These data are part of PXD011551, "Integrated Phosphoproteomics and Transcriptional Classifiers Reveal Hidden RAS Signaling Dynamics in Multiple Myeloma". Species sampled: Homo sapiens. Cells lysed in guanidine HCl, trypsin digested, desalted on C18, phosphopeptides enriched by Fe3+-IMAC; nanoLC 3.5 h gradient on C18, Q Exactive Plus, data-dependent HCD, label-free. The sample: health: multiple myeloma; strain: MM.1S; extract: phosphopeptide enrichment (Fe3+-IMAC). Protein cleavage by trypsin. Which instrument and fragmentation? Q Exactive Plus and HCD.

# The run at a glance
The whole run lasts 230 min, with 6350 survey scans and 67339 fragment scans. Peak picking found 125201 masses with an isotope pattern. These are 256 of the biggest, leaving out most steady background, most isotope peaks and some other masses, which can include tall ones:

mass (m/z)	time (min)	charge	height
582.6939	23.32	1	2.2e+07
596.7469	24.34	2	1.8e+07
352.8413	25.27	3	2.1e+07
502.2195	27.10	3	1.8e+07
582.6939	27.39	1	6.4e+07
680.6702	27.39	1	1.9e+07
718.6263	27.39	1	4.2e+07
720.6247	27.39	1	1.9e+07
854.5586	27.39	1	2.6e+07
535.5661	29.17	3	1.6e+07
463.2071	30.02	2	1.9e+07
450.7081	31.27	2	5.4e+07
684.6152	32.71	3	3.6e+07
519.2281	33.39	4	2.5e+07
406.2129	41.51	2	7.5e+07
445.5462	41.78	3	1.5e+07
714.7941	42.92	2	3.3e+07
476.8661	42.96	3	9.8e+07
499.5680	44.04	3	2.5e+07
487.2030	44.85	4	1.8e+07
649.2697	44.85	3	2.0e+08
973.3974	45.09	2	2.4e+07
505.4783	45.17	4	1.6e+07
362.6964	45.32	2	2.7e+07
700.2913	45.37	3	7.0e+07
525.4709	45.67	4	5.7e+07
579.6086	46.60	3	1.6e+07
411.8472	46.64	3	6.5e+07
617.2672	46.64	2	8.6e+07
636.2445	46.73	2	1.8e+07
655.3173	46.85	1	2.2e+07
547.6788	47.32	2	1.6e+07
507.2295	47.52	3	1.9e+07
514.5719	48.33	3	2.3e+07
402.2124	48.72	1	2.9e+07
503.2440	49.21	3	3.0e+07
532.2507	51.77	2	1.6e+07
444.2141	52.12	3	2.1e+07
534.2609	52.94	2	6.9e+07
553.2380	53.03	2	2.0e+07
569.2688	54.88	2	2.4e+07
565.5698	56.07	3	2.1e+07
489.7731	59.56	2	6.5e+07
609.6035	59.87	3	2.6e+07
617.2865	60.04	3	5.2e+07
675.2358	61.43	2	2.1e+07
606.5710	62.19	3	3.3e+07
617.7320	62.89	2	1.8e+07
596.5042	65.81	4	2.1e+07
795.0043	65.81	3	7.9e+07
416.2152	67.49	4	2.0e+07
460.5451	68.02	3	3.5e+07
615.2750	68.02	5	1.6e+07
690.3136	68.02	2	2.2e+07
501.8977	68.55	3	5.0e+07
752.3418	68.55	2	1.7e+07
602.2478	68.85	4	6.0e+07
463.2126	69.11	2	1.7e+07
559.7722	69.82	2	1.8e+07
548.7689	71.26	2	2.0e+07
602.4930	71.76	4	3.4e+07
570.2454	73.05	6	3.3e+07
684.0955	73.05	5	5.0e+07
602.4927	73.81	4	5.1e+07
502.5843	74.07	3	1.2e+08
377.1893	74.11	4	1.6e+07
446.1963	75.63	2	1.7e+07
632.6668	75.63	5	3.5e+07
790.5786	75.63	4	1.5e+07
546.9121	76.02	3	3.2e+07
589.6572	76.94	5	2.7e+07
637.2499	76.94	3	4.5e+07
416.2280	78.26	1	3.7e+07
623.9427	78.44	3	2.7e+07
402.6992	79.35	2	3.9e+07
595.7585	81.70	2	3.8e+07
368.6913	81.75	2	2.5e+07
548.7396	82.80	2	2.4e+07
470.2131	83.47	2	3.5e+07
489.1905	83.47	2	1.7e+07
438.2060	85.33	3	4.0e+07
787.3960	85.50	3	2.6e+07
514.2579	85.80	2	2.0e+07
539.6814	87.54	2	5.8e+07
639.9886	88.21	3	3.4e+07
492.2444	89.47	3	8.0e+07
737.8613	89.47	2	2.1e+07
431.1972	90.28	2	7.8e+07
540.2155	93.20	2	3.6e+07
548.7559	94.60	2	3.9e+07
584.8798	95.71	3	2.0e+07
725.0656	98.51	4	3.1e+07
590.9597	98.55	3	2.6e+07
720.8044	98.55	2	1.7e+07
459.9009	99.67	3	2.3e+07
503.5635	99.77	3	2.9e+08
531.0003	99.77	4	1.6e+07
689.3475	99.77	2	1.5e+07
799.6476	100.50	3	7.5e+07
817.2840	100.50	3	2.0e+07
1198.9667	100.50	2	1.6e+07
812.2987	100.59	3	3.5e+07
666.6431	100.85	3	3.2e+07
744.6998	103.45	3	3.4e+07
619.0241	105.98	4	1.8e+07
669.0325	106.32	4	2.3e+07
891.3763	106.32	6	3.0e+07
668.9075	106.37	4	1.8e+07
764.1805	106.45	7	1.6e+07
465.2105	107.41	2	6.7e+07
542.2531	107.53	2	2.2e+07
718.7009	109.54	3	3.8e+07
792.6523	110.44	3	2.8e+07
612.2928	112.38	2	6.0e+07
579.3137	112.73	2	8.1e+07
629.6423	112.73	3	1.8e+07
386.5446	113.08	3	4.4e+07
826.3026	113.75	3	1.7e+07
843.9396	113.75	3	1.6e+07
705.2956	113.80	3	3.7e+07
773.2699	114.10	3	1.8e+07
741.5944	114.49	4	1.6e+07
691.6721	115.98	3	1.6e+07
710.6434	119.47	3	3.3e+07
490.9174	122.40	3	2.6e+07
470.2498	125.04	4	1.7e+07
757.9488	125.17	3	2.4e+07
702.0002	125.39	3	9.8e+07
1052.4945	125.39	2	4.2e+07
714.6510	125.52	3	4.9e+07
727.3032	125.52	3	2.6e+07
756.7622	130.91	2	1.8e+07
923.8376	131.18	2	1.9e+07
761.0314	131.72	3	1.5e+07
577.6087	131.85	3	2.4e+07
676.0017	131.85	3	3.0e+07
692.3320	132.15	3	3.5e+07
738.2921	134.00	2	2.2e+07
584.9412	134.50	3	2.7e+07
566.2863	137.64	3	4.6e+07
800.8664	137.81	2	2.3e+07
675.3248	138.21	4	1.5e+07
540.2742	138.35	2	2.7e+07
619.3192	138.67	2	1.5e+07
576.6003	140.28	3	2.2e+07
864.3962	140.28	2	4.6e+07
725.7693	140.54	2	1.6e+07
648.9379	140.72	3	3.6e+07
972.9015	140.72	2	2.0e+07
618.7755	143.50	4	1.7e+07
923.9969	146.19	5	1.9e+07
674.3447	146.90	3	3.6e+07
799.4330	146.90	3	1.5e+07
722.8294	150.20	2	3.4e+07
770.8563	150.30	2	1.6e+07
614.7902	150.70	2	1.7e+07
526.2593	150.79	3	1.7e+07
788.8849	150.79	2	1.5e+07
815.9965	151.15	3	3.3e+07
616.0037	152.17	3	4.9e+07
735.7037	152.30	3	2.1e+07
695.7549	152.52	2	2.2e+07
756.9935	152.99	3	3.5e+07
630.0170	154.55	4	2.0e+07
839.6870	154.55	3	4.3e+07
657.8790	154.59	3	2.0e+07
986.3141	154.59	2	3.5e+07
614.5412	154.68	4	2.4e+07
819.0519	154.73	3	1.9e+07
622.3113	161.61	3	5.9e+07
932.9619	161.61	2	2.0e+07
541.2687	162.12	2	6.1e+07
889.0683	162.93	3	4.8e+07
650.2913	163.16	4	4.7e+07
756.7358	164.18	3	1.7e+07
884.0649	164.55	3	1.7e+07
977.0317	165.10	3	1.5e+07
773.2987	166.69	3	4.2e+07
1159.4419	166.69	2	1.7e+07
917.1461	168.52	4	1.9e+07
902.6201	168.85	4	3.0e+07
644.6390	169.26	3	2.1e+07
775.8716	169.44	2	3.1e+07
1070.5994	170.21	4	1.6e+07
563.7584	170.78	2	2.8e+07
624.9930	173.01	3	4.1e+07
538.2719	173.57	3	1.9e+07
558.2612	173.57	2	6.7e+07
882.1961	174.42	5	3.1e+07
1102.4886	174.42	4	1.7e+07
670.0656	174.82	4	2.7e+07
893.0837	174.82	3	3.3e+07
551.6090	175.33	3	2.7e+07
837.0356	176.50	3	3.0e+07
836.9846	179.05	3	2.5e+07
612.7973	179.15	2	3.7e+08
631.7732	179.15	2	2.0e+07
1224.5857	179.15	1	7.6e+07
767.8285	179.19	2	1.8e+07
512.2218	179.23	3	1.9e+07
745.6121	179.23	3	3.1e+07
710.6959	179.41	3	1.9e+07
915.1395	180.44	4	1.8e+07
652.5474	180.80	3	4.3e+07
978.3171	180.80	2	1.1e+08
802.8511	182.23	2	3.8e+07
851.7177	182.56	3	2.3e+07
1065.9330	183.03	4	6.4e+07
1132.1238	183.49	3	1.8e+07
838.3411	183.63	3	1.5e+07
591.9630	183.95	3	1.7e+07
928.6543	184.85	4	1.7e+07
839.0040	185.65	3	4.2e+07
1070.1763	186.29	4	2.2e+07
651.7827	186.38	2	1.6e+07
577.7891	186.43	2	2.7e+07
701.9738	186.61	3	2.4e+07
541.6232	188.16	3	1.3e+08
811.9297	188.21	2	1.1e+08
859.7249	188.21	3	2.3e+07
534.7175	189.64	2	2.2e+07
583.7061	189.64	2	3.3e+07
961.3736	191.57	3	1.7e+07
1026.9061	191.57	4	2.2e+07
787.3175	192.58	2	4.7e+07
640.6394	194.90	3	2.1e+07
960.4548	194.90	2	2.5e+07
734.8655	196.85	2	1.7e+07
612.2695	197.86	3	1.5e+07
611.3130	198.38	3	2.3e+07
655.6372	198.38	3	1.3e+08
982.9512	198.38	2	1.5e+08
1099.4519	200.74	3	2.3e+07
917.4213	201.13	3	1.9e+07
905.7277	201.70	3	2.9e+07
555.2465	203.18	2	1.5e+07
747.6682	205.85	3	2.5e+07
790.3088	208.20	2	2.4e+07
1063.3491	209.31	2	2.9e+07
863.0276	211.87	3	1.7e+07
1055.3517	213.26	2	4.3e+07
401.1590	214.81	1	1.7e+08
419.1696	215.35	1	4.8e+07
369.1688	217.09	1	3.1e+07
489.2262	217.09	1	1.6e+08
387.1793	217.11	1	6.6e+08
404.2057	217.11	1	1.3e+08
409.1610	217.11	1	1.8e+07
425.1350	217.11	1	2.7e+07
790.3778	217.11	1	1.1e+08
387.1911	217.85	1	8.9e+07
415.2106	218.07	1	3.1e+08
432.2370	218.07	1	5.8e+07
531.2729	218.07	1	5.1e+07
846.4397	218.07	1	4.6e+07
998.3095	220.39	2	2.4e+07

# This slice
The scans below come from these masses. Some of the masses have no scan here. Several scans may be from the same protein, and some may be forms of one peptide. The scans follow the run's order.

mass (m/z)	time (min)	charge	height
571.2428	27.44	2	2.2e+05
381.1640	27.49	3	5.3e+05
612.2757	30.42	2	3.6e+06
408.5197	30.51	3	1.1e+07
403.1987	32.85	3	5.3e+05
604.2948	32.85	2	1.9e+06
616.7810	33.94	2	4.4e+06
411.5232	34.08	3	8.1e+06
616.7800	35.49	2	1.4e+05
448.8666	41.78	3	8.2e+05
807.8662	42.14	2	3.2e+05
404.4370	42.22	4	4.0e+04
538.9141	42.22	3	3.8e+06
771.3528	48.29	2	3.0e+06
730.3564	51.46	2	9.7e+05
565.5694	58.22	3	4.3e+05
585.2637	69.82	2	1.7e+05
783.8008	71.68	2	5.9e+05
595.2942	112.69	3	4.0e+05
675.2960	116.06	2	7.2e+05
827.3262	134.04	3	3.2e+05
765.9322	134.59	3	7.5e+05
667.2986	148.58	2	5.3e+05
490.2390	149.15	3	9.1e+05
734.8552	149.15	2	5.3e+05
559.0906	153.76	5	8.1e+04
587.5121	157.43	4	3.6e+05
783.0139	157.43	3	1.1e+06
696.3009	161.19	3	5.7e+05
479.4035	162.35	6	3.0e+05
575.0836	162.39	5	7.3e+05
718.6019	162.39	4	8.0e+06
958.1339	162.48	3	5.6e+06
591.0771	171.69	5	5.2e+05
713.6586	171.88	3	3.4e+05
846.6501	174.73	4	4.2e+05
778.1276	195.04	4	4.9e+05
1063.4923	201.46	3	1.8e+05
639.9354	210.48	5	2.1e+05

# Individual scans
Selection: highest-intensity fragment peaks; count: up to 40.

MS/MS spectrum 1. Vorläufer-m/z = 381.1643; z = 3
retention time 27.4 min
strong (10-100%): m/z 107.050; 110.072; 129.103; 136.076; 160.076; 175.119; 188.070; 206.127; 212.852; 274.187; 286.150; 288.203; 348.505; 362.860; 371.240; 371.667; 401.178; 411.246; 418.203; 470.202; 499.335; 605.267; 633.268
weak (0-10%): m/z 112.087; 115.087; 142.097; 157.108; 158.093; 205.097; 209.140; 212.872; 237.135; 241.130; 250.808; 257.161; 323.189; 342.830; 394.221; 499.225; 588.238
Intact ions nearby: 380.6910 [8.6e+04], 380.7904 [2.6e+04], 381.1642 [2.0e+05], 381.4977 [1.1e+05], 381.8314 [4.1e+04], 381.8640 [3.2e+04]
Peak annotations:
175.12	y1
274.19	y2
411.25	y3
206.13	y3++
286.15	b2
401.18	b3
157.11	y1-H2O
158.09	y1-NH3
257.16	y2-NH3
394.22	y3-NH3
470.20	b4-H3PO4
633.27	b5-H3PO4
348.51	precursor-H3PO4+++
209.14	internal HV-CO
237.14	internal HV
110.07	imm(H)
112.09	imm(R-NH3)
136.08	imm(Y)
Call: REDS(+79.97)YHVR, probability 99%

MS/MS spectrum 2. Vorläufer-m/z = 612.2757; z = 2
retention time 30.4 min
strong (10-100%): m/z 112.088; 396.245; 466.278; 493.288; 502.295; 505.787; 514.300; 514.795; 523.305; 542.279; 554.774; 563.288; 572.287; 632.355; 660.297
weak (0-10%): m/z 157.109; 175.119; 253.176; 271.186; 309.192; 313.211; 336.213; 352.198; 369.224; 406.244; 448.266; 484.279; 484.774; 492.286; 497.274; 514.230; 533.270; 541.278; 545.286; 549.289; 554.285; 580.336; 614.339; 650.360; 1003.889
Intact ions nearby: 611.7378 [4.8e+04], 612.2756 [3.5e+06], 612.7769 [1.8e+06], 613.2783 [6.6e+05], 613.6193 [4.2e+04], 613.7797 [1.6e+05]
Peak annotations:
175.12	y1
369.22	y3
466.28	y4
313.21	b2
157.11	y1-H2O
352.20	y3-NH3
448.27	y4-H2O
632.36	y6-H3PO4
396.25	b3-H3PO4
660.30	b5-H3PO4
563.29	precursor-H3PO4++
112.09	imm(R-NH3)
Call: RRT(+79.97)PS(+79.97)PPPR, probability 99%

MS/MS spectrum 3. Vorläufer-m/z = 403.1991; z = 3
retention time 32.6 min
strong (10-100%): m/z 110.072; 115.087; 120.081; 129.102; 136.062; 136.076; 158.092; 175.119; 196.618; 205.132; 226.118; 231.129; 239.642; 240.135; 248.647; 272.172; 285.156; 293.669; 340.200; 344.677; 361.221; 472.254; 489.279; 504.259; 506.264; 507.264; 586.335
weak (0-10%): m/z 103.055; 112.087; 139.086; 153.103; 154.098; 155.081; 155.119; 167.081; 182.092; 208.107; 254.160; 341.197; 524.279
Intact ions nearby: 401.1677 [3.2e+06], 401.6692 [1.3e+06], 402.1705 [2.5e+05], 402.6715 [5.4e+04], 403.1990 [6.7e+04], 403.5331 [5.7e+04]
Peak annotations:
175.12	y1
361.22	y3
489.28	y4
586.34	y5
293.67	y5++
158.09	y1-NH3
472.25	y4-NH3
285.16	y5-NH3++
340.20	b4-H3PO4
524.28	b6-H3PO4
112.09	imm(R-NH3)
Call: KAAS(+79.97)PSPQSVR, probability 90% or KAASPS(+79.97)PQSVR, probability 10%
The doubt is over which residue is modified.

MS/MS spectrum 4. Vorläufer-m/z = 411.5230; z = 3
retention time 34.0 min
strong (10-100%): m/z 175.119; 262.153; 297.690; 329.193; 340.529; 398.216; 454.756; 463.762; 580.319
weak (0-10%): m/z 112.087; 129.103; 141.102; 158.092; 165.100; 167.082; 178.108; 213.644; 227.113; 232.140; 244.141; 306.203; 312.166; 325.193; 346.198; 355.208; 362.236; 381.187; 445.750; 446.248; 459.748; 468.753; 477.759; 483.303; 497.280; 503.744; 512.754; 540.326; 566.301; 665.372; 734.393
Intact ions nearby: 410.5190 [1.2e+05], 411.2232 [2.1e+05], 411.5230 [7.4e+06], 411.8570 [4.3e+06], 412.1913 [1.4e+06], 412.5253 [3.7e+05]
Peak annotations:
175.12	y1
232.14	y2
329.19	y3
165.10	y3++
158.09	y1-NH3
312.17	y3-NH3
398.22	y4-H3PO4
497.28	y5-H3PO4
503.74	y9-H3PO4++
355.21	b3-NH3
178.11	b3-NH3++
540.33	b5-H3PO4
112.09	imm(R-NH3)
Call: KSRVS(+79.97)VS(+79.97)PGR, probability 75% or KS(+79.97)RVSVS(+79.97)PGR, probability 25%
The doubt is over which residue is modified.

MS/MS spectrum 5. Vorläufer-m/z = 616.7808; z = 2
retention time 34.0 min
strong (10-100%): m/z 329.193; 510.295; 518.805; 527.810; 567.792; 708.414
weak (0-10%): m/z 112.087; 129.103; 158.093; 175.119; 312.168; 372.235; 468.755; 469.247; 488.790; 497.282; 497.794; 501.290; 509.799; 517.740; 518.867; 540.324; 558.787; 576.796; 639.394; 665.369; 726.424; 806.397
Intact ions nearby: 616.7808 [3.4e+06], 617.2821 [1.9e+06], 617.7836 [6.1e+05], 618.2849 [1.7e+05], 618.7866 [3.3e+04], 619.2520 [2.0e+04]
Peak annotations:
175.12	y1
329.19	y3
372.24	b3
158.09	y1-NH3
312.17	y3-NH3
497.28	y5-H3PO4
540.32	b5-H3PO4
639.39	b6-H3PO4
806.40	b7-H3PO4
567.79	precursor-H3PO4++
112.09	imm(R-NH3)
Call: KSRVS(+79.97)VS(+79.97)PGR, probability 85% or KS(+79.97)RVSVS(+79.97)PGR, probability 10%
The doubt is over which residue is modified.

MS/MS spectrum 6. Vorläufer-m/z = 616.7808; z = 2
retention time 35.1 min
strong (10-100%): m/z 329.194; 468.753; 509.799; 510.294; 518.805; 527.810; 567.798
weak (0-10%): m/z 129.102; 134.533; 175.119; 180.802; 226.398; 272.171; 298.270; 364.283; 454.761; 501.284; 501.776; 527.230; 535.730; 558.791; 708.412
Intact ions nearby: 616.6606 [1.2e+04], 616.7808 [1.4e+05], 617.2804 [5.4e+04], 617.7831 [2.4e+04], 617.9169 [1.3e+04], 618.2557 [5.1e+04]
Peak annotations:
175.12	y1
329.19	y3
567.80	precursor-H3PO4++
Call: KS(+79.97)RVSVS(+79.97)PGR, probability 35% or KSRVS(+79.97)VS(+79.97)PGR, probability 20% or KS(+79.97)RVS(+79.97)VSPGR, probability 5% or something else, probability 40%
The doubt is over which residue is modified.

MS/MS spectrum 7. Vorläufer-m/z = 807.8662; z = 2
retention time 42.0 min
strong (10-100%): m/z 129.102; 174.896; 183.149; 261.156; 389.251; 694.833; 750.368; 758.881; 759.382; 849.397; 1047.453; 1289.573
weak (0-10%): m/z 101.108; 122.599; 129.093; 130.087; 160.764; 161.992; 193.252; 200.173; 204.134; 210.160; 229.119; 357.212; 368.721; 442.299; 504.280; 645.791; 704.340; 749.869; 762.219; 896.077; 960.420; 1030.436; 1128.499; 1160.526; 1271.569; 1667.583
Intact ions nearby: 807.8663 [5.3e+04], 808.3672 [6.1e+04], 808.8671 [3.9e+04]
Peak annotations:
204.13	y2
261.16	y3
389.25	y4
504.28	y5
849.40	y8
357.21	b3
129.10	y1-H2O
130.09	y1-NH3
960.42	y9-H2O
1047.45	y10-H3PO4
1160.53	y11-H3PO4
1289.57	y12-H3PO4
694.83	y13-H3PO4++
210.16	b2-H2O
1128.50	b10-H3PO4
101.11	a1
200.17	a2
758.88	precursor-H3PO4++
229.12	internal VE
759.38	precursor-H3PO4++ isotope
Call: KVELS(+79.97)ESEEDKGGK, probability 90% or KVELSES(+79.97)EEDKGGK, probability 5%
The doubt is over which residue is modified.

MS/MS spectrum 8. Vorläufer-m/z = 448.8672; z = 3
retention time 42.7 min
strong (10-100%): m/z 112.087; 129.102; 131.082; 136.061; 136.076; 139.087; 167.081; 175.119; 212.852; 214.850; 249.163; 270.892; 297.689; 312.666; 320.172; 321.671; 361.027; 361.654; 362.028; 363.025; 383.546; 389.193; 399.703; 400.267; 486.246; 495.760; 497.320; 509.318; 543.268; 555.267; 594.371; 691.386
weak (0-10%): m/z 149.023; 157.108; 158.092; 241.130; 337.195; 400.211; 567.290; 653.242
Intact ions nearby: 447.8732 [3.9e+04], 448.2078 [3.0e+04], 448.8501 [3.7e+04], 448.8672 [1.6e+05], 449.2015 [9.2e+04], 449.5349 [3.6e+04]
Peak annotations:
175.12	y1
400.27	y3
497.32	y4
249.16	y4++
594.37	y5
297.69	y5++
320.17	b2
157.11	y1-H2O
158.09	y1-NH3
389.19	b3-H3PO4
486.25	b4-H3PO4
653.24	b5-H3PO4
112.09	imm(R-NH3)
136.08	imm(Y)
Call: RYS(+79.97)PS(+79.97)PPPKR, probability 99%

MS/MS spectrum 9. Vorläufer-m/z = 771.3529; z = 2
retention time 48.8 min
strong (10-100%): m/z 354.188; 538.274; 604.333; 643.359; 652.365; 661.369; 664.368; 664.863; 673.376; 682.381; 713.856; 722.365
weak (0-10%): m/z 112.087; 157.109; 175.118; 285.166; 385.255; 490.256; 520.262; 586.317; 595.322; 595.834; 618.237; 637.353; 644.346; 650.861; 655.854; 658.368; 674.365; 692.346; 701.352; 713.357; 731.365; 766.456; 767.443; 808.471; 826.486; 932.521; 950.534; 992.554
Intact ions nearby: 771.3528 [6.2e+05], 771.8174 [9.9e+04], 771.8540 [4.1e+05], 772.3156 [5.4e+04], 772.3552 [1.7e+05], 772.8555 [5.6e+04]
Peak annotations:
175.12	y1
385.26	y3
826.49	y7
285.17	b2
157.11	y1-H2O
808.47	y7-H2O
992.55	y9-H3PO4
354.19	b3-H3PO4
618.24	b5-H3PO4
722.37	precursor-H3PO4++
112.09	imm(R-NH3)
Call: RQS(+79.97)PS(+79.97)PSTRPIR, probability 50% or RQS(+79.97)PSPS(+79.97)TRPIR, probability 30% or RQS(+79.97)PSPST(+79.97)RPIR, probability 10%
The doubt is over which residue is modified.

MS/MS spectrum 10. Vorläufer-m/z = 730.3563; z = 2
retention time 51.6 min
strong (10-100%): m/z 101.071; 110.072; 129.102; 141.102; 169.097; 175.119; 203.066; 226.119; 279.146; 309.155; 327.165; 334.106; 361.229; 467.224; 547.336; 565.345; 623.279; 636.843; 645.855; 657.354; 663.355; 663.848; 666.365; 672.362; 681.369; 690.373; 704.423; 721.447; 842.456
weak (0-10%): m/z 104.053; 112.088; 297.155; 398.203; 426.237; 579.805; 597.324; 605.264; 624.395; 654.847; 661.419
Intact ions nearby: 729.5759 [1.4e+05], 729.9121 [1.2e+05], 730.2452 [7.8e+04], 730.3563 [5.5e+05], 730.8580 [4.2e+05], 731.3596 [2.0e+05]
Peak annotations:
175.12	y1
624.40	y5
721.45	y6
361.23	y6++
169.10	b2
297.16	b3
398.20	b4
704.42	y6-NH3
597.32	y11-H3PO4++
645.86	y12-H3PO4++
279.15	b3-H2O
467.22	b5-H2O
141.10	a2
681.37	precursor-H3PO4++
309.16	internal PQT-H2O
327.17	internal PQT
547.34	internal PPPVR
101.07	imm(Q)
112.09	imm(R-NH3)
Call: APQTSSS(+79.97)PPPVRR, probability 85% or APQTS(+79.97)SSPPPVRR, probability 10% or APQTSS(+79.97)SPPPVRR, probability 5%
The doubt is over which residue is modified.

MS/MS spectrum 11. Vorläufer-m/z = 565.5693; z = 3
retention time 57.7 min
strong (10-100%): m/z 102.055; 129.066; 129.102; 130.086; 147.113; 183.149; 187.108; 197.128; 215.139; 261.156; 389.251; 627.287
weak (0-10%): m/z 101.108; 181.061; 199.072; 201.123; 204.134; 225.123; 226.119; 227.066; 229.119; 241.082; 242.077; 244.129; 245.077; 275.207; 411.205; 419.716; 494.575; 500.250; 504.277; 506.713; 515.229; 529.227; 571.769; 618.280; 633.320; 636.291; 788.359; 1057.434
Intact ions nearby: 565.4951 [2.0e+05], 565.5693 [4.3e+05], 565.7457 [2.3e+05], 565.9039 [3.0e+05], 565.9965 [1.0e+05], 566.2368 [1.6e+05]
Against scan 7, the neutral mass is about 79.97 Da heavier. The peaks in common include scan 7's y2, y3, y4 and y5.
Peak annotations:
147.11	y1
204.13	y2
261.16	y3
389.25	y4
504.28	y5
633.32	y6
129.10	y1-H2O
130.09	y1-NH3
187.11	y2-NH3
244.13	y3-NH3
101.11	a1
102.06	imm(E)
Call: KVELS(+79.97)ES(+79.97)EEDKGGK, probability 90%

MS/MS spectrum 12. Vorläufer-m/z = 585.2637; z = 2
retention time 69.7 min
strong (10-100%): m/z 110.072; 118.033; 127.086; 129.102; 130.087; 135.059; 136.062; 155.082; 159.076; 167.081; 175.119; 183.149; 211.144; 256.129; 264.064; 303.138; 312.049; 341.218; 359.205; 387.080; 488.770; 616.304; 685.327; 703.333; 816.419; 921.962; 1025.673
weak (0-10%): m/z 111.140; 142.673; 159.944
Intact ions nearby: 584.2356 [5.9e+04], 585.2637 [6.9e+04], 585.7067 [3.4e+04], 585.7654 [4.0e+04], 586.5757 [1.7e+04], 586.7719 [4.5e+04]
Peak annotations:
175.12	y1
359.21	y3
159.08	b2
256.13	b3
616.30	y6-H3PO4
703.33	y7-H3PO4
816.42	y8-H3PO4
Call: TGPLSTSS(+79.97)PSR, probability 60% or TGPLST(+79.97)SSPSR, probability 25% or TGPLSTS(+79.97)SPSR, probability 15%
The doubt is over which residue is modified.

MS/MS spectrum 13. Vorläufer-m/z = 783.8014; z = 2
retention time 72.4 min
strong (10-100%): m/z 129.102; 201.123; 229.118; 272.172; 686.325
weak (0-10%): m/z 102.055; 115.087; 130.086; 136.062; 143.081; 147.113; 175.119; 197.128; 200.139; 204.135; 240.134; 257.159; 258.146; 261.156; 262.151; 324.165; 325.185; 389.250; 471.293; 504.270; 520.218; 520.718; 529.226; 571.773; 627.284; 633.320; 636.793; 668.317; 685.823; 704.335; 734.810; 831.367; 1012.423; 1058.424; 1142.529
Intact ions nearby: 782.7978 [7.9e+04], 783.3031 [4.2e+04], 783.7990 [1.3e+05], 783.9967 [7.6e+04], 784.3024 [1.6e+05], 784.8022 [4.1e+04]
Relative to scan 7, the neutral mass is about 48.13 Da lighter. Shared peaks include scan 7's y2, y3 and y4.
Peak annotations:
147.11	y1
204.14	y2
261.16	y3
389.25	y4
633.32	y6
229.12	b2
129.10	y1-H2O
130.09	y1-NH3
201.12	a2
734.81	precursor-H3PO4++
102.06	imm(E)
Call: VELS(+79.97)ES(+79.97)EEDKGGK, probability 99%

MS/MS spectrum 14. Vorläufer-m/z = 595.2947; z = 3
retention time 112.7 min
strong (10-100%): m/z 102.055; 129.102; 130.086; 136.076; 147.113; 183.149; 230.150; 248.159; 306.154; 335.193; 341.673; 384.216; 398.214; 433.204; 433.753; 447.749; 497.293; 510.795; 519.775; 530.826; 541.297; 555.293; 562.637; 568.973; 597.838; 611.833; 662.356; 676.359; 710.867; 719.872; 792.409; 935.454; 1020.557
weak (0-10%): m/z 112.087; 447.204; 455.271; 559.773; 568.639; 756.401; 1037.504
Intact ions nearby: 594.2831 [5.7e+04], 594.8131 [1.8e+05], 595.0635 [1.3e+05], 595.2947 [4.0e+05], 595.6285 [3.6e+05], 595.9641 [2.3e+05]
Peak annotations:
147.11	y1
248.16	y2
335.19	y3
792.41	y8
447.20	b8++
129.10	y1-H2O
130.09	y1-NH3
230.15	y2-H2O
306.15	b6-H3PO4++
341.67	b7-H3PO4++
398.21	b8-H3PO4++
447.75	b9-H3PO4++
519.78	b11-H3PO4++
555.29	b12-H3PO4++
611.83	b13-H3PO4++
676.36	b14-H3PO4++
719.87	b15-H3PO4++
562.64	precursor-H3PO4+++
102.06	imm(E)
112.09	imm(R-NH3)
Call: GRGS(+79.97)RDALVSGALESTK, probability 99%

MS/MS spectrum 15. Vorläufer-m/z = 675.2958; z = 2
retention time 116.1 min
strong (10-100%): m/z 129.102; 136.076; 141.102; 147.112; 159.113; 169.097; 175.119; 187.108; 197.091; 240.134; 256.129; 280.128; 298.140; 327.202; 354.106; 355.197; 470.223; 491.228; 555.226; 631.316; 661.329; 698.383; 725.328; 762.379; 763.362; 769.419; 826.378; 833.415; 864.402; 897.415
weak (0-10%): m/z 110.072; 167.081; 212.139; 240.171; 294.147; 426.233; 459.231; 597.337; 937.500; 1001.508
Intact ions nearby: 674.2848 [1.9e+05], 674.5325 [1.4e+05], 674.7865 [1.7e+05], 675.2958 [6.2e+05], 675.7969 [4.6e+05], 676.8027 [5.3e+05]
Peak annotations:
147.11	y1
294.15	y2
555.23	y4
725.33	y6
826.38	y7
897.42	y8
187.11	b2
354.11	b3
129.10	y1-H2O
491.23	y4-CH4SO
661.33	y6-CH4SO
762.38	y7-CH4SO
833.42	y8-CH4SO
169.10	b2-H2O
256.13	b3-H3PO4
355.20	b4-H3PO4
426.23	b5-H3PO4
159.11	a2
Call: SVS(+79.97)VATGLNM(+15.99)M(+15.99)K, probability 85% or S(+79.97)VSVATGLNM(+15.99)M(+15.99)K, probability 15%
The doubt is over which residue is modified.

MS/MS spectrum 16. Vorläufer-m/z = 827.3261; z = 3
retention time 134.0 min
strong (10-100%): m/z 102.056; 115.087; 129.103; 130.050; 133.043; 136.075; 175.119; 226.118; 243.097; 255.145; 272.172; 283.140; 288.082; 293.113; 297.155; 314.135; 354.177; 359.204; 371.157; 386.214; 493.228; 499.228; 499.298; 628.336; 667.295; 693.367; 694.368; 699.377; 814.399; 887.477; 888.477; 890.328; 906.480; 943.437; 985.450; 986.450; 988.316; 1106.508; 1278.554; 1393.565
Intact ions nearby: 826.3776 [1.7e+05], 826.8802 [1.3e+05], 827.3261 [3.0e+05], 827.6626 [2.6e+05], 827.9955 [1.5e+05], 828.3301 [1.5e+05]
Peak annotations:
175.12	y1
272.17	y2
386.21	y3
499.30	y4
628.34	y5
699.38	y6
814.40	y7
943.44	y8
1106.51	y9
1278.55	y11
988.32	b9
255.15	y2-NH3
499.23	b5-H3PO4
288.08	internal DGD
293.11	internal YE
102.06	imm(E)
133.04	imm(C(cam))
136.08	imm(Y)
Call: GRSS(+79.97)ESSC(+57.02)GVDGDYEDAELNPR, probability 35% or GRS(+79.97)SESSC(+57.02)GVDGDYEDAELNPR, probability 35% or GRSSES(+79.97)SC(+57.02)GVDGDYEDAELNPR, probability 15% or GRSSESS(+79.97)C(+57.02)GVDGDYEDAELNPR, probability 10%
The doubt is over which residue is modified.

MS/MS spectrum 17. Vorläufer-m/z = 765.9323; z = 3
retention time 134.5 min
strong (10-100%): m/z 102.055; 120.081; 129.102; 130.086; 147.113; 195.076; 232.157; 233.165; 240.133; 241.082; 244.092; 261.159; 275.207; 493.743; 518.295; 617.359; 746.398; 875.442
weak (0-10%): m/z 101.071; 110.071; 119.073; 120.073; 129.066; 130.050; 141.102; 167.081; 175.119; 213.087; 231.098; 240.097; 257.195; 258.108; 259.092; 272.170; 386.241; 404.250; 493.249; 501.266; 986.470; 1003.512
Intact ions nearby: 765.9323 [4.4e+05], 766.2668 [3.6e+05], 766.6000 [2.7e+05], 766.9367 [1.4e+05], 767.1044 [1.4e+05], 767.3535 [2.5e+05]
Peak annotations: -
Call: no peptide assigned

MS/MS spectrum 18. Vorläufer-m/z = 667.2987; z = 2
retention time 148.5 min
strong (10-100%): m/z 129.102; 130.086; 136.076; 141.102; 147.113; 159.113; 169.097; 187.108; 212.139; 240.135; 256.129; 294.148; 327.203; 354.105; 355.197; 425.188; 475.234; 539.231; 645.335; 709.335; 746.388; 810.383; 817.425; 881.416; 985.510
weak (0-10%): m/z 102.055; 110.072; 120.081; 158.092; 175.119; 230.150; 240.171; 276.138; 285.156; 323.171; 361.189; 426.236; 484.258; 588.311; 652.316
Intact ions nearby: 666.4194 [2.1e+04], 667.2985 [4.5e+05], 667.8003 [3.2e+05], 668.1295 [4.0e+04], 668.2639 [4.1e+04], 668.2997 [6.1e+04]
Compared with scan 15, the neutral mass is about 15.99 Da lighter. Shared peaks include scan 15's b2, b3, y1 and y2. Moved by the same mass: scan 15's y4 to 539.23, y6 to 709.34, y7 to 810.38, y8 to 881.42.
Peak annotations:
147.11	y1
294.15	y2
425.19	y3
539.23	y4
652.32	y5
709.34	y6
810.38	y7
881.42	y8
187.11	b2
354.11	b3
129.10	y1-H2O
130.09	y1-NH3
230.15	y2-CH4SO
276.14	y2-H2O
361.19	y3-CH4SO
475.23	y4-CH4SO
645.34	y6-CH4SO
746.39	y7-CH4SO
817.43	y8-CH4SO
169.10	b2-H2O
256.13	b3-H3PO4
355.20	b4-H3PO4
426.24	b5-H3PO4
159.11	a2
285.16	internal GLN
Call: SVS(+79.97)VATGLNMM(+15.99)K, probability 90% or S(+79.97)VSVATGLNMM(+15.99)K, probability 5%
The doubt is over which residue is modified.

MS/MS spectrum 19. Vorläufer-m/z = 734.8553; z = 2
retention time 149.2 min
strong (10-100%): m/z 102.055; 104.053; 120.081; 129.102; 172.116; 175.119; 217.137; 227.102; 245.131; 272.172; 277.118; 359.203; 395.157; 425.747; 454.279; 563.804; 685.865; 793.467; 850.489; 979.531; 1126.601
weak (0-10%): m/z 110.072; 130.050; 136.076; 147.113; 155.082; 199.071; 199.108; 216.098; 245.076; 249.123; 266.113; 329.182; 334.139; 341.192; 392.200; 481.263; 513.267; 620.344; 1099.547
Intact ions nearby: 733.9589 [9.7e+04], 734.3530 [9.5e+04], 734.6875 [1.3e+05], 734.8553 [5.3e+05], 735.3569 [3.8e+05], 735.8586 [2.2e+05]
Peak annotations:
175.12	y1
272.17	y2
245.13	b2
392.20	b3
341.19	y3-H3PO4
454.28	y4-H3PO4
793.47	y7-H3PO4
850.49	y8-H3PO4
425.75	y8-H3PO4++
979.53	y9-H3PO4
1126.60	y10-H3PO4
563.80	y10-H3PO4++
620.34	y11-H3PO4++
1099.55	b10-H3PO4
217.14	a2
685.87	precursor-H3PO4++
155.08	internal GP
249.12	internal FE-CO
277.12	internal FE
334.14	internal FEG
102.06	imm(E)
104.05	imm(M)
120.08	imm(F)
Call: MIFEGPNKLS(+79.97)PR, probability 99%

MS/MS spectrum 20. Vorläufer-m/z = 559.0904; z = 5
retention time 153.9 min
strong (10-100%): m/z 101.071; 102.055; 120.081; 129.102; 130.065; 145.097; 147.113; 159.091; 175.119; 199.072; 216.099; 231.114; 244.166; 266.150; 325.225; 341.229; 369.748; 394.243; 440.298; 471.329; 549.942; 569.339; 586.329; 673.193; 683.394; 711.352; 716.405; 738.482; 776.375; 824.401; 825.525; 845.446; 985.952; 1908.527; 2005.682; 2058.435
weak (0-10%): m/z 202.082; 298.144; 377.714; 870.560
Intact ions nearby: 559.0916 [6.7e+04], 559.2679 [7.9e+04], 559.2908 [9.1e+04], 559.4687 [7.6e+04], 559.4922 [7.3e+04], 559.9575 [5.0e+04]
Peak annotations:
147.11	y1
471.33	y4
738.48	y7
369.75	y7++
825.53	y8
394.24	b4
129.10	y1-H2O
377.71	b8-H3PO4++
266.15	internal PPA
325.23	internal PVK
101.07	imm(Q)
159.09	imm(W)
Call: KPPAPPS(+79.97)PVQSQSPSTNWSPAVPVKK, probability 45% or KPPAPPSPVQSQS(+79.97)PSTNWSPAVPVKK, probability 10% or something else, probability 45%
The doubt is over which residue is modified.

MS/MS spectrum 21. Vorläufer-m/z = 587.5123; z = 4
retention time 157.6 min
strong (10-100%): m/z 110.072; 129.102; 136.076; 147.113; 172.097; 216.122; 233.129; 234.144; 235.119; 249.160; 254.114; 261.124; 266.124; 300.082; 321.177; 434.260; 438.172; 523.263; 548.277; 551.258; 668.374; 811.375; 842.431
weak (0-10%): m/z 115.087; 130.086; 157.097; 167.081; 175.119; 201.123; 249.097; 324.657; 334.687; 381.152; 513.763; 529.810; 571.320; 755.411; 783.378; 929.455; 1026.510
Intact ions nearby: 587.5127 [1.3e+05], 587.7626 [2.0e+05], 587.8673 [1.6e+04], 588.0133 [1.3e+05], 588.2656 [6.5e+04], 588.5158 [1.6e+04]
Peak annotations:
147.11	y1
234.14	y2
321.18	y3
434.26	y4
571.32	y5
668.37	y6
334.69	y6++
755.41	y7
842.43	y8
929.46	y9
1026.51	y10
513.76	y10++
266.12	b2
381.15	b3
438.17	b4
551.26	b5
324.66	b6++
811.38	b7
129.10	y1-H2O
130.09	y1-NH3
548.28	y11-H3PO4++
249.10	b2-NH3
523.26	a5
783.38	a7
201.12	internal LS
233.13	internal PY-CO
235.12	internal PH
261.12	internal PY
110.07	imm(H)
136.08	imm(Y)
Call: HQDGLPYIDDS(+79.97)PSSSPHLSSK, probability 99%

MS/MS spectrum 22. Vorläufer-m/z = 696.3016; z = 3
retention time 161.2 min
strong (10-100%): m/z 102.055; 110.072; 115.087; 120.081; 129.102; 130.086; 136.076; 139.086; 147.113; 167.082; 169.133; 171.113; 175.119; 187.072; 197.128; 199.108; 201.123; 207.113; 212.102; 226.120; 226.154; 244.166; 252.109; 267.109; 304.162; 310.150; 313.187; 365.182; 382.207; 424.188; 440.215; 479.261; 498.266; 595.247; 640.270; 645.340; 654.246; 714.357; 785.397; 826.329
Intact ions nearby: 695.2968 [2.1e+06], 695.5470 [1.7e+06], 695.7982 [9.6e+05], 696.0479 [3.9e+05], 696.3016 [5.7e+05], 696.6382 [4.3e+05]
Peak annotations:
175.12	y1
304.16	y2
645.34	y5
199.11	b2
714.36	y6-H3PO4
785.40	y7-H3PO4
440.22	b5-H2O
171.11	a2
102.06	imm(E)
Call: TPASTPVSGT(+79.97)PQAS(+79.97)PMIER, probability 50% or TPAST(+79.97)PVSGTPQAS(+79.97)PMIER, probability 20% or TPAS(+79.97)TPVSGTPQAS(+79.97)PMIER, probability 10% or TPASTPVS(+79.97)GTPQAS(+79.97)PMIER, probability 10% or something else, probability 10%
The doubt is over which residue is modified.

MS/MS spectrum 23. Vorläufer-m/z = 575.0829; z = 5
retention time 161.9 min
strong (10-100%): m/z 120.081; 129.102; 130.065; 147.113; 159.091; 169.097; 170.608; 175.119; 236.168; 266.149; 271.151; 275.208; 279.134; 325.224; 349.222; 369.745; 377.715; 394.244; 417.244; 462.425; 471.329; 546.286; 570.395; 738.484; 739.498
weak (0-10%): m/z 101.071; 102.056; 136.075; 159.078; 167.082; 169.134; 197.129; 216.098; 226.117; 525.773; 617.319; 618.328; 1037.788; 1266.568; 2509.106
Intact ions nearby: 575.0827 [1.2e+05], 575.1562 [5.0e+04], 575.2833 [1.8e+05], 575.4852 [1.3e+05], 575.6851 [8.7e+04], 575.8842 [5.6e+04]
Peak annotations:
147.11	y1
275.21	y2
471.33	y4
236.17	y4++
570.40	y5
738.48	y7
369.75	y7++
546.29	y9++
394.24	b4
129.10	y1-H2O
377.72	b8-H3PO4++
169.10	internal PA
169.13	internal PV-CO
197.13	internal PV
216.10	internal QS
266.15	internal PPA
325.22	internal PVK
101.07	imm(Q)
159.09	imm(W)
Call: KPPAPPS(+79.97)PVQSQSPSTNWS(+79.97)PAVPVKK, probability 45% or KPPAPPS(+79.97)PVQSQS(+79.97)PSTNWSPAVPVKK, probability 25% or KPPAPPS(+79.97)PVQSQSPS(+79.97)TNWSPAVPVKK, probability 5% or something else, probability 25%
The doubt is over which residue is modified.

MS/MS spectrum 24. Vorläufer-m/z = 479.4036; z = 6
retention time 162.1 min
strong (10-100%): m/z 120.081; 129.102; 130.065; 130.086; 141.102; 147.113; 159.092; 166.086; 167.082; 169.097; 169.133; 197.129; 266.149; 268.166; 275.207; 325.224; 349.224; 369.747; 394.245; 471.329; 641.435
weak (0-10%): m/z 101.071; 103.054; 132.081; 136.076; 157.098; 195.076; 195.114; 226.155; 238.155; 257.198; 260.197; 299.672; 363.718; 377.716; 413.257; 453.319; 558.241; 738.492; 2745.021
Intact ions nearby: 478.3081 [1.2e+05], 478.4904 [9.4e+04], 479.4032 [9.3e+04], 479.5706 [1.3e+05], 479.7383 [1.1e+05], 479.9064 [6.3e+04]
Peak annotations:
147.11	y1
275.21	y2
471.33	y4
641.44	y6
738.49	y7
369.75	y7++
226.16	b2
394.25	b4
129.10	y1-H2O
130.09	y1-NH3
257.20	y2-H2O
453.32	y4-H2O
377.72	b8-H3PO4++
266.15	internal PPA
268.17	internal PAV
325.22	internal PVK
101.07	imm(Q)
159.09	imm(W)
Call: KPPAPPS(+79.97)PVQSQS(+79.97)PSTNWSPAVPVKK, probability 50% or KPPAPPS(+79.97)PVQSQSPS(+79.97)TNWSPAVPVKK, probability 10% or KPPAPPS(+79.97)PVQS(+79.97)QSPSTNWSPAVPVKK, probability 10% or KPPAPPS(+79.97)PVQSQSPST(+79.97)NWSPAVPVKK, probability 5% or something else, probability 25%
The doubt is over which residue is modified.

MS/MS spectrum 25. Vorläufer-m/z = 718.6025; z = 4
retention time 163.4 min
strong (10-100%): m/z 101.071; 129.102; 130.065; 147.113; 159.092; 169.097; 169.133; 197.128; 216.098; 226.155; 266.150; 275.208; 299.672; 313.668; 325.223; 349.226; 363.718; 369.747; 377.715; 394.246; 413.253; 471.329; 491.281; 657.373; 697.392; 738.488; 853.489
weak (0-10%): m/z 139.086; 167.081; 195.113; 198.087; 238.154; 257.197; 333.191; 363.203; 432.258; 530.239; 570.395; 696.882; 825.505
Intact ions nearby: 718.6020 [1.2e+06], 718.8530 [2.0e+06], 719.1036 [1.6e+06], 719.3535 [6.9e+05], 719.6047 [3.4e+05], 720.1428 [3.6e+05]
Peak annotations:
147.11	y1
275.21	y2
471.33	y4
570.40	y5
738.49	y7
369.75	y7++
226.16	b2
394.25	b4
129.10	y1-H2O
257.20	y2-H2O
696.88	y13-H3PO4++
657.37	b7-H3PO4
377.72	b8-H3PO4++
853.49	b9-H3PO4
491.28	b10-H3PO4++
169.10	internal PA
169.13	internal PV-CO
195.11	internal PP
197.13	internal PV
198.09	internal QS-H2O
216.10	internal QS
266.15	internal PPA
325.22	internal PVK
363.20	internal PPAP
101.07	imm(Q)
159.09	imm(W)
Call: KPPAPPS(+79.97)PVQSQSPS(+79.97)TNWSPAVPVKK, probability 50% or KPPAPPS(+79.97)PVQSQSPST(+79.97)NWSPAVPVKK, probability 25% or KPPAPPS(+79.97)PVQSQSPSTNWS(+79.97)PAVPVKK, probability 20%
The doubt is over which residue is modified.

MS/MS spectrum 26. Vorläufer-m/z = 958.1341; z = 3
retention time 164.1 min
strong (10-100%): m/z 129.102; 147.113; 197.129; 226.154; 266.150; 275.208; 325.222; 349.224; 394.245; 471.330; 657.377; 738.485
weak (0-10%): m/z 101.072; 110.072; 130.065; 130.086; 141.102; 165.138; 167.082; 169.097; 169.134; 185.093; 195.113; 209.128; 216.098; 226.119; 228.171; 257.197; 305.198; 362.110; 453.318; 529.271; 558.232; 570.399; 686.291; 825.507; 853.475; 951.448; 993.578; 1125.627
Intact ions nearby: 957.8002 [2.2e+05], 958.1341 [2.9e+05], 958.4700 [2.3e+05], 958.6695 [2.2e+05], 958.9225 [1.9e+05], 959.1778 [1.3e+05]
Peak annotations:
147.11	y1
275.21	y2
471.33	y4
570.40	y5
738.49	y7
825.51	y8
1125.63	y10
226.15	b2
394.25	b4
129.10	y1-H2O
130.09	y1-NH3
257.20	y2-H2O
453.32	y4-H2O
993.58	y9-H2O
209.13	b2-NH3
305.20	b3-H2O
141.10	internal PA-CO
167.08	internal PS-H2O
169.10	internal PA
169.13	internal PV-CO
185.09	internal PS
195.11	internal PP
197.13	internal PV
216.10	internal QS
228.17	internal VK
266.15	internal PPA
325.22	internal PVK
362.11	internal PPS(+79.97)
558.23	internal PPS(+79.97)PV
686.29	internal PPS(+79.97)PVQ
101.07	imm(Q)
Call: KPPAPPS(+79.97)PVQSQS(+79.97)PSTNWSPAVPVKK with an M+1 precursor, probability 40% or KPPAPPS(+79.97)PVQSQSPS(+79.97)TNWSPAVPVKK with an M+1 precursor, probability 15% or KPPAPPS(+79.97)PVQSQSPSTNWS(+79.97)PAVPVKK with an M+1 precursor, probability 10% or KPPAPPS(+79.97)PVQSQSPST(+79.97)NWSPAVPVKK with an M+1 precursor, probability 5% or something else, probability 30%
The doubt is over which residue is modified.

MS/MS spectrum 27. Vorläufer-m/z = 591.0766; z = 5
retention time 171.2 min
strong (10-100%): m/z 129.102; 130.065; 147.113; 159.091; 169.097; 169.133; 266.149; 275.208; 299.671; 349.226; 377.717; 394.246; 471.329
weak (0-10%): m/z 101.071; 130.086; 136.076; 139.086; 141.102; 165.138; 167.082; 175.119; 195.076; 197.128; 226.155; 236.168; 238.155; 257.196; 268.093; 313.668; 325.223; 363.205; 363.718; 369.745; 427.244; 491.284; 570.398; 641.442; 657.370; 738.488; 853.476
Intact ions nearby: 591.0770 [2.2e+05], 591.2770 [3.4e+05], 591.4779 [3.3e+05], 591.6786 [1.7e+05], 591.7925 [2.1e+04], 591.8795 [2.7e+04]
Peak annotations:
147.11	y1
275.21	y2
471.33	y4
236.17	y4++
570.40	y5
641.44	y6
738.49	y7
369.75	y7++
226.16	b2
394.25	b4
129.10	y1-H2O
130.09	y1-NH3
257.20	y2-H2O
657.37	b7-H3PO4
377.72	b8-H3PO4++
491.28	b10-H3PO4++
266.15	internal PPA
325.22	internal PVK
363.21	internal PPAP
101.07	imm(Q)
159.09	imm(W)
Call: KPPAPPS(+79.97)PVQSQS(+79.97)PSTNWS(+79.97)PAVPVKK, probability 40% or KPPAPPS(+79.97)PVQSQS(+79.97)PS(+79.97)TNWSPAVPVKK, probability 10% or KPPAPPS(+79.97)PVQSQSPS(+79.97)TNWS(+79.97)PAVPVKK, probability 10% or KPPAPPS(+79.97)PVQS(+79.97)QSPSTNWS(+79.97)PAVPVKK, probability 5% or something else, probability 35%
The doubt is over which residue is modified.

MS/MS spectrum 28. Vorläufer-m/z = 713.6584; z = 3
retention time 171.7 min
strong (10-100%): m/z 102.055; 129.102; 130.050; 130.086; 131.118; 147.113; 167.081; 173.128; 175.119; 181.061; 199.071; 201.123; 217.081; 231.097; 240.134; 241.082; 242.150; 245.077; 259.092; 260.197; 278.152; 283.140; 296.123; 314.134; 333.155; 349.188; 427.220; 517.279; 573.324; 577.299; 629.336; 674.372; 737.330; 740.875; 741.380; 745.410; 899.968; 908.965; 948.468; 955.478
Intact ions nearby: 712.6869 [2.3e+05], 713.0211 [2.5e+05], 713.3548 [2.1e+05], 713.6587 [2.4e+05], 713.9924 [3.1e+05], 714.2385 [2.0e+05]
Peak annotations:
147.11	y1
260.20	y2
573.32	y5
674.37	y6
745.41	y7
129.10	y1-H2O
130.09	y1-NH3
577.30	b6-H3PO4
737.33	b7-H3PO4
201.12	a2
296.12	internal PSE-H2O
314.13	internal PSE
427.22	internal PSEI
102.06	imm(E)
Call: IDT(+79.97)PPAC(+57.02)TEESIATPSEIK, probability 50% or IDTPPAC(+57.02)TEES(+79.97)IATPSEIK, probability 30% or IDTPPAC(+57.02)T(+79.97)EESIATPSEIK, probability 5%
The doubt is over which residue is modified.

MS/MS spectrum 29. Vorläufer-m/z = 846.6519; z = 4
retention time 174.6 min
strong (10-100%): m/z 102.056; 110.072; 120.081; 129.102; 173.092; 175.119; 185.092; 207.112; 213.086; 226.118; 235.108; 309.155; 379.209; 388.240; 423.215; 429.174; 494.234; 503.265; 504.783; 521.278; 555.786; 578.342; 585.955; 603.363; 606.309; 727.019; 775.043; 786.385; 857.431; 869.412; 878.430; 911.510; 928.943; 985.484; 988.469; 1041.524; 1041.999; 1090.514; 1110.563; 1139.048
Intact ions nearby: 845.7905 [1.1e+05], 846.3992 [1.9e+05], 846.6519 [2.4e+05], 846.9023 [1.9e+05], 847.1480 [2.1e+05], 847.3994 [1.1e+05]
Peak annotations:
175.12	y1
388.24	y3
503.27	y4
423.22	y8++
1090.51	y20++
235.11	b2
603.36	b5
857.43	b15++
1110.56	y11-H3PO4
555.79	y11-H3PO4++
606.31	y12-H3PO4++
786.39	y15-H3PO4++
878.43	y17-H3PO4++
928.94	y18-H3PO4++
1041.52	y20-H3PO4++
911.51	b8-H3PO4
504.78	b9-H3PO4++
207.11	a2
185.09	internal PS
226.12	internal PQ
120.08	imm(F)
Call: FSVIRPQT(+79.97)PPPQTPSSC(+57.02)LTPVS(+79.97)PGTSDGRR with an M+1 precursor, probability 85% or something else, probability 15%

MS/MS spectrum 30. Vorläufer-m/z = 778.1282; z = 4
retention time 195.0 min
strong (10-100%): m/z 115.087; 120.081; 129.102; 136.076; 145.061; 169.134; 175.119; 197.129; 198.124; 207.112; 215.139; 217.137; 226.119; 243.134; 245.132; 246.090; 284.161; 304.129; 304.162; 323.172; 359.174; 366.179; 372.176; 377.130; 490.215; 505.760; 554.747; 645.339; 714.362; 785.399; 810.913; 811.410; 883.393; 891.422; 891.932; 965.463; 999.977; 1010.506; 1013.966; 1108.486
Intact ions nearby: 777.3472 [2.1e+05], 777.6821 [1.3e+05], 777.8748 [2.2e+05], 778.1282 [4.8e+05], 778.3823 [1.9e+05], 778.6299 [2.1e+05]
Peak annotations:
175.12	y1
304.16	y2
645.34	y5
323.17	y5++
1108.49	y9
554.75	y9++
245.13	b2
359.17	b3
490.22	b4
714.36	y6-H3PO4
785.40	y7-H3PO4
1010.51	y9-H3PO4
505.76	y9-H3PO4++
217.14	a2
145.06	internal SG
169.13	internal PV-CO
197.13	internal PV
198.12	internal PQ-CO
215.14	internal IE-CO
226.12	internal PQ
243.13	internal IE
246.09	internal MN
284.16	internal PVS
372.18	internal IEE
377.13	internal MNM
Call: IMNMIEEIKTPASTPVSGTPQAS(+79.97)PMIER with an M+1 precursor, probability 90%

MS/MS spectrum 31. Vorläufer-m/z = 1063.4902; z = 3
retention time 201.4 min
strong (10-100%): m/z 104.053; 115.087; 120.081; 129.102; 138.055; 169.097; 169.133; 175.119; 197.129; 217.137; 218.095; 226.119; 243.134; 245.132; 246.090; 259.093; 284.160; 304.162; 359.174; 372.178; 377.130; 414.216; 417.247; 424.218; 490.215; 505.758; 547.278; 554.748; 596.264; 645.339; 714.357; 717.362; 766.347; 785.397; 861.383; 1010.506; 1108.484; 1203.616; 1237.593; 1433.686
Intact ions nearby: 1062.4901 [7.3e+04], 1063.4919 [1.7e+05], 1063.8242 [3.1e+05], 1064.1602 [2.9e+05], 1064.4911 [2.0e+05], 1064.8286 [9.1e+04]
Peak annotations:
175.12	y1
304.16	y2
417.25	y3
645.34	y5
1108.48	y9
554.75	y9++
245.13	b2
359.17	b3
490.22	b4
861.38	b7
1203.62	b10
714.36	y6-H3PO4
785.40	y7-H3PO4
1010.51	y9-H3PO4
505.76	y9-H3PO4++
596.26	y10-H3PO4++
766.35	y14-H3PO4++
217.14	a2
169.10	internal PA
169.13	internal PV-CO
197.13	internal PV
218.10	internal MN-CO
226.12	internal PQ
243.13	internal IE
246.09	internal MN
259.09	internal EE
284.16	internal PVS
372.18	internal IEE
377.13	internal MNM
104.05	imm(M)
Call: IMNMIEEIKTPASTPVSGT(+79.97)PQAS(+79.97)PMIER, probability 50% or IMNMIEEIKTPASTPVS(+79.97)GTPQAS(+79.97)PMIER, probability 40%
The doubt is over which residue is modified.

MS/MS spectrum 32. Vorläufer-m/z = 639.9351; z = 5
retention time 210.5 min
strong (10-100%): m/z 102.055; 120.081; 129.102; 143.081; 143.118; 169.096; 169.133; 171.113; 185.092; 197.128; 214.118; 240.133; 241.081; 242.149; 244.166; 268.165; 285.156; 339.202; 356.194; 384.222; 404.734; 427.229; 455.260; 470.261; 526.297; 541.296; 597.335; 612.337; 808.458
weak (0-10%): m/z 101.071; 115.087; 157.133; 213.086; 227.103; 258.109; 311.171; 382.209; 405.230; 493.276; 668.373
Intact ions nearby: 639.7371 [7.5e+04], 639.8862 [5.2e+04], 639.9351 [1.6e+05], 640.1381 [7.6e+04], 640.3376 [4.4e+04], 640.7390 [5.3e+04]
Peak annotations:
244.17	y2
470.26	y4
541.30	y5
612.34	y6
808.46	y8
404.73	y8++
171.11	b2
242.15	b3
384.22	b5
455.26	b6
526.30	b7
597.34	b8
668.37	b9
129.10	y1-H2O
143.12	a2
115.09	internal AA-CO
143.08	internal AA
169.10	internal PA
169.13	internal PV-CO
197.13	internal PV
214.12	internal AAA
227.10	internal EP
240.13	internal PAA
258.11	internal QE
268.17	internal PVA
285.16	internal AAAA
339.20	internal PVAA
101.07	imm(Q)
102.06	imm(E)
Call: AVAAAAAAAVT(+79.97)PAAIAAATTTLAQEEPVAAPEPK with an M+1 precursor, probability 75% or something else, probability 25%

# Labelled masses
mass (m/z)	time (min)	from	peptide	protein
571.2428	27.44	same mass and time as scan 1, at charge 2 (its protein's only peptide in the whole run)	REDS(+79.97)YHVR	CLK2 (rests on one peptide)
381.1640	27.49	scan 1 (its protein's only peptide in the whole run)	REDS(+79.97)YHVR	CLK2 (rests on one peptide)
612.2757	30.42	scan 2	RRT(+79.97)PS(+79.97)PPPR	SRRM1
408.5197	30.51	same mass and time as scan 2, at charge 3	RRT(+79.97)PS(+79.97)PPPR	SRRM1
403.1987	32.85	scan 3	KAAS(+79.97)PSPQSVR (site uncertain)	SRRM1
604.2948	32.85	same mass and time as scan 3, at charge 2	KAAS(+79.97)PSPQSVR (site uncertain)	SRRM1
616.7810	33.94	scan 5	KSRVS(+79.97)VS(+79.97)PGR (site uncertain)	SRRM1
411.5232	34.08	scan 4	KSRVS(+79.97)VS(+79.97)PGR (site uncertain)	SRRM1
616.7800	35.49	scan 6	KS(+79.97)RVSVS(+79.97)PGR (only a guess)	SRRM1, if the peptide is right
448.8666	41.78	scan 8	RYS(+79.97)PS(+79.97)PPPKR	SRRM1
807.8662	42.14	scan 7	KVELS(+79.97)ESEEDKGGK (site uncertain)	SRRM1
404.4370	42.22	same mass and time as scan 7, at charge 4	KVELS(+79.97)ESEEDKGGK (site uncertain)	SRRM1
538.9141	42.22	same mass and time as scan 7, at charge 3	KVELS(+79.97)ESEEDKGGK (site uncertain)	SRRM1
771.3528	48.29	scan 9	RQS(+79.97)PS(+79.97)PSTRPIR (site uncertain)	SRRM1
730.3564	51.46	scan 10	APQTSSS(+79.97)PPPVRR (site uncertain)	SRRM1
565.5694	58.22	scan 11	KVELS(+79.97)ES(+79.97)EEDKGGK	SRRM1
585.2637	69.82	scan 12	TGPLSTSS(+79.97)PSR (site uncertain)	SLX4
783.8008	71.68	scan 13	VELS(+79.97)ES(+79.97)EEDKGGK	SRRM1
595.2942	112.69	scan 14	GRGS(+79.97)RDALVSGALESTK	BCR
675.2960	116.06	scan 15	SVS(+79.97)VATGLNM(+15.99)M(+15.99)K (site uncertain)	BAIAP2L1
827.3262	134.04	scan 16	GRSS(+79.97)ESSC(+57.02)GVDGDYEDAELNPR (site uncertain)	BCR
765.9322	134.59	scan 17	no label	-
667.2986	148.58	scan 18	SVS(+79.97)VATGLNMM(+15.99)K (site uncertain)	BAIAP2L1
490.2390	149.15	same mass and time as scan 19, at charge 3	MIFEGPNKLS(+79.97)PR	PCF11
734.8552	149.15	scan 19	MIFEGPNKLS(+79.97)PR	PCF11
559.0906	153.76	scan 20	KPPAPPS(+79.97)PVQSQSPSTNWSPAVPVKK (only a guess)	SRRM1, if the peptide is right
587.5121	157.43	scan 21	HQDGLPYIDDS(+79.97)PSSSPHLSSK	BCR
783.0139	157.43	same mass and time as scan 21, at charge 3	HQDGLPYIDDS(+79.97)PSSSPHLSSK	BCR
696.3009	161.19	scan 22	TPASTPVSGT(+79.97)PQAS(+79.97)PMIER (site uncertain)	BAIAP2L1
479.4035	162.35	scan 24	KPPAPPS(+79.97)PVQSQS(+79.97)PSTNWSPAVPVKK (uncertain)	SRRM1, if the peptide is right
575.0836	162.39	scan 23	KPPAPPS(+79.97)PVQSQSPSTNWS(+79.97)PAVPVKK (only a guess)	SRRM1, if the peptide is right
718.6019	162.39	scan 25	KPPAPPS(+79.97)PVQSQSPS(+79.97)TNWSPAVPVKK (site uncertain)	SRRM1
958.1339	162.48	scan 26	KPPAPPS(+79.97)PVQSQS(+79.97)PSTNWSPAVPVKK with an M+1 precursor (only a guess)	SRRM1, if the peptide is right
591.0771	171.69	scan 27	KPPAPPS(+79.97)PVQSQS(+79.97)PSTNWS(+79.97)PAVPVKK (only a guess)	SRRM1, if the peptide is right
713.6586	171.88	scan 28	IDT(+79.97)PPAC(+57.02)TEESIATPSEIK (site uncertain)	PCF11
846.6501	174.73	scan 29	FSVIRPQT(+79.97)PPPQTPSSC(+57.02)LTPVS(+79.97)PGTSDGRR with an M+1 precursor	SLX4
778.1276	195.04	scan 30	IMNMIEEIKTPASTPVSGTPQAS(+79.97)PMIER with an M+1 precursor	BAIAP2L1
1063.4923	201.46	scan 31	IMNMIEEIKTPASTPVSGT(+79.97)PQAS(+79.97)PMIER (site uncertain)	BAIAP2L1
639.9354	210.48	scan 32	AVAAAAAAAVT(+79.97)PAAIAAATTTLAQEEPVAAPEPK with an M+1 precursor (uncertain)	SRRM1, if the peptide is right

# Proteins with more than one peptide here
- Scans 2, 3, 4, 5, 7, 8, 9, 10, 11, 13 and 25: 9 peptides of Serine/arginine repetitive matrix protein 1 (SRRM1, Q8IYB3). These scans cover residues 425-434, 459-472, 579-587, 603-612, 690-702, 711-722, 735-745 and 763-788 of its 904 residues. Scans 6, 20, 23, 24, 26, 27 and 32 may belong here too.
- Scans 12 and 29: 2 peptides of Structure-specific endonuclease subunit SLX4 (SLX4, Q8IY92). These scans cover residues 1308-1337 and 1446-1456 of its 1834 residues.
- Scans 14, 16 and 21: 3 peptides of Breakpoint cluster region protein (BCR, P11274). These scans cover residues 233-254 and 449-486 of its 1271 residues.
- Scans 15, 18, 22, 30 and 31: 3 peptides of BAR/IMD domain-containing adapter protein 2-like 1 (BAIAP2L1, Q9UHR4). These scans cover residues 239-266 and 329-340 of its 511 residues.
- Scans 19 and 28: 2 peptides of Pre-mRNA cleavage complex 2 protein Pcf11 (PCF11, O94913). These scans cover residues 768-779 and 1528-1546 of its 1555 residues.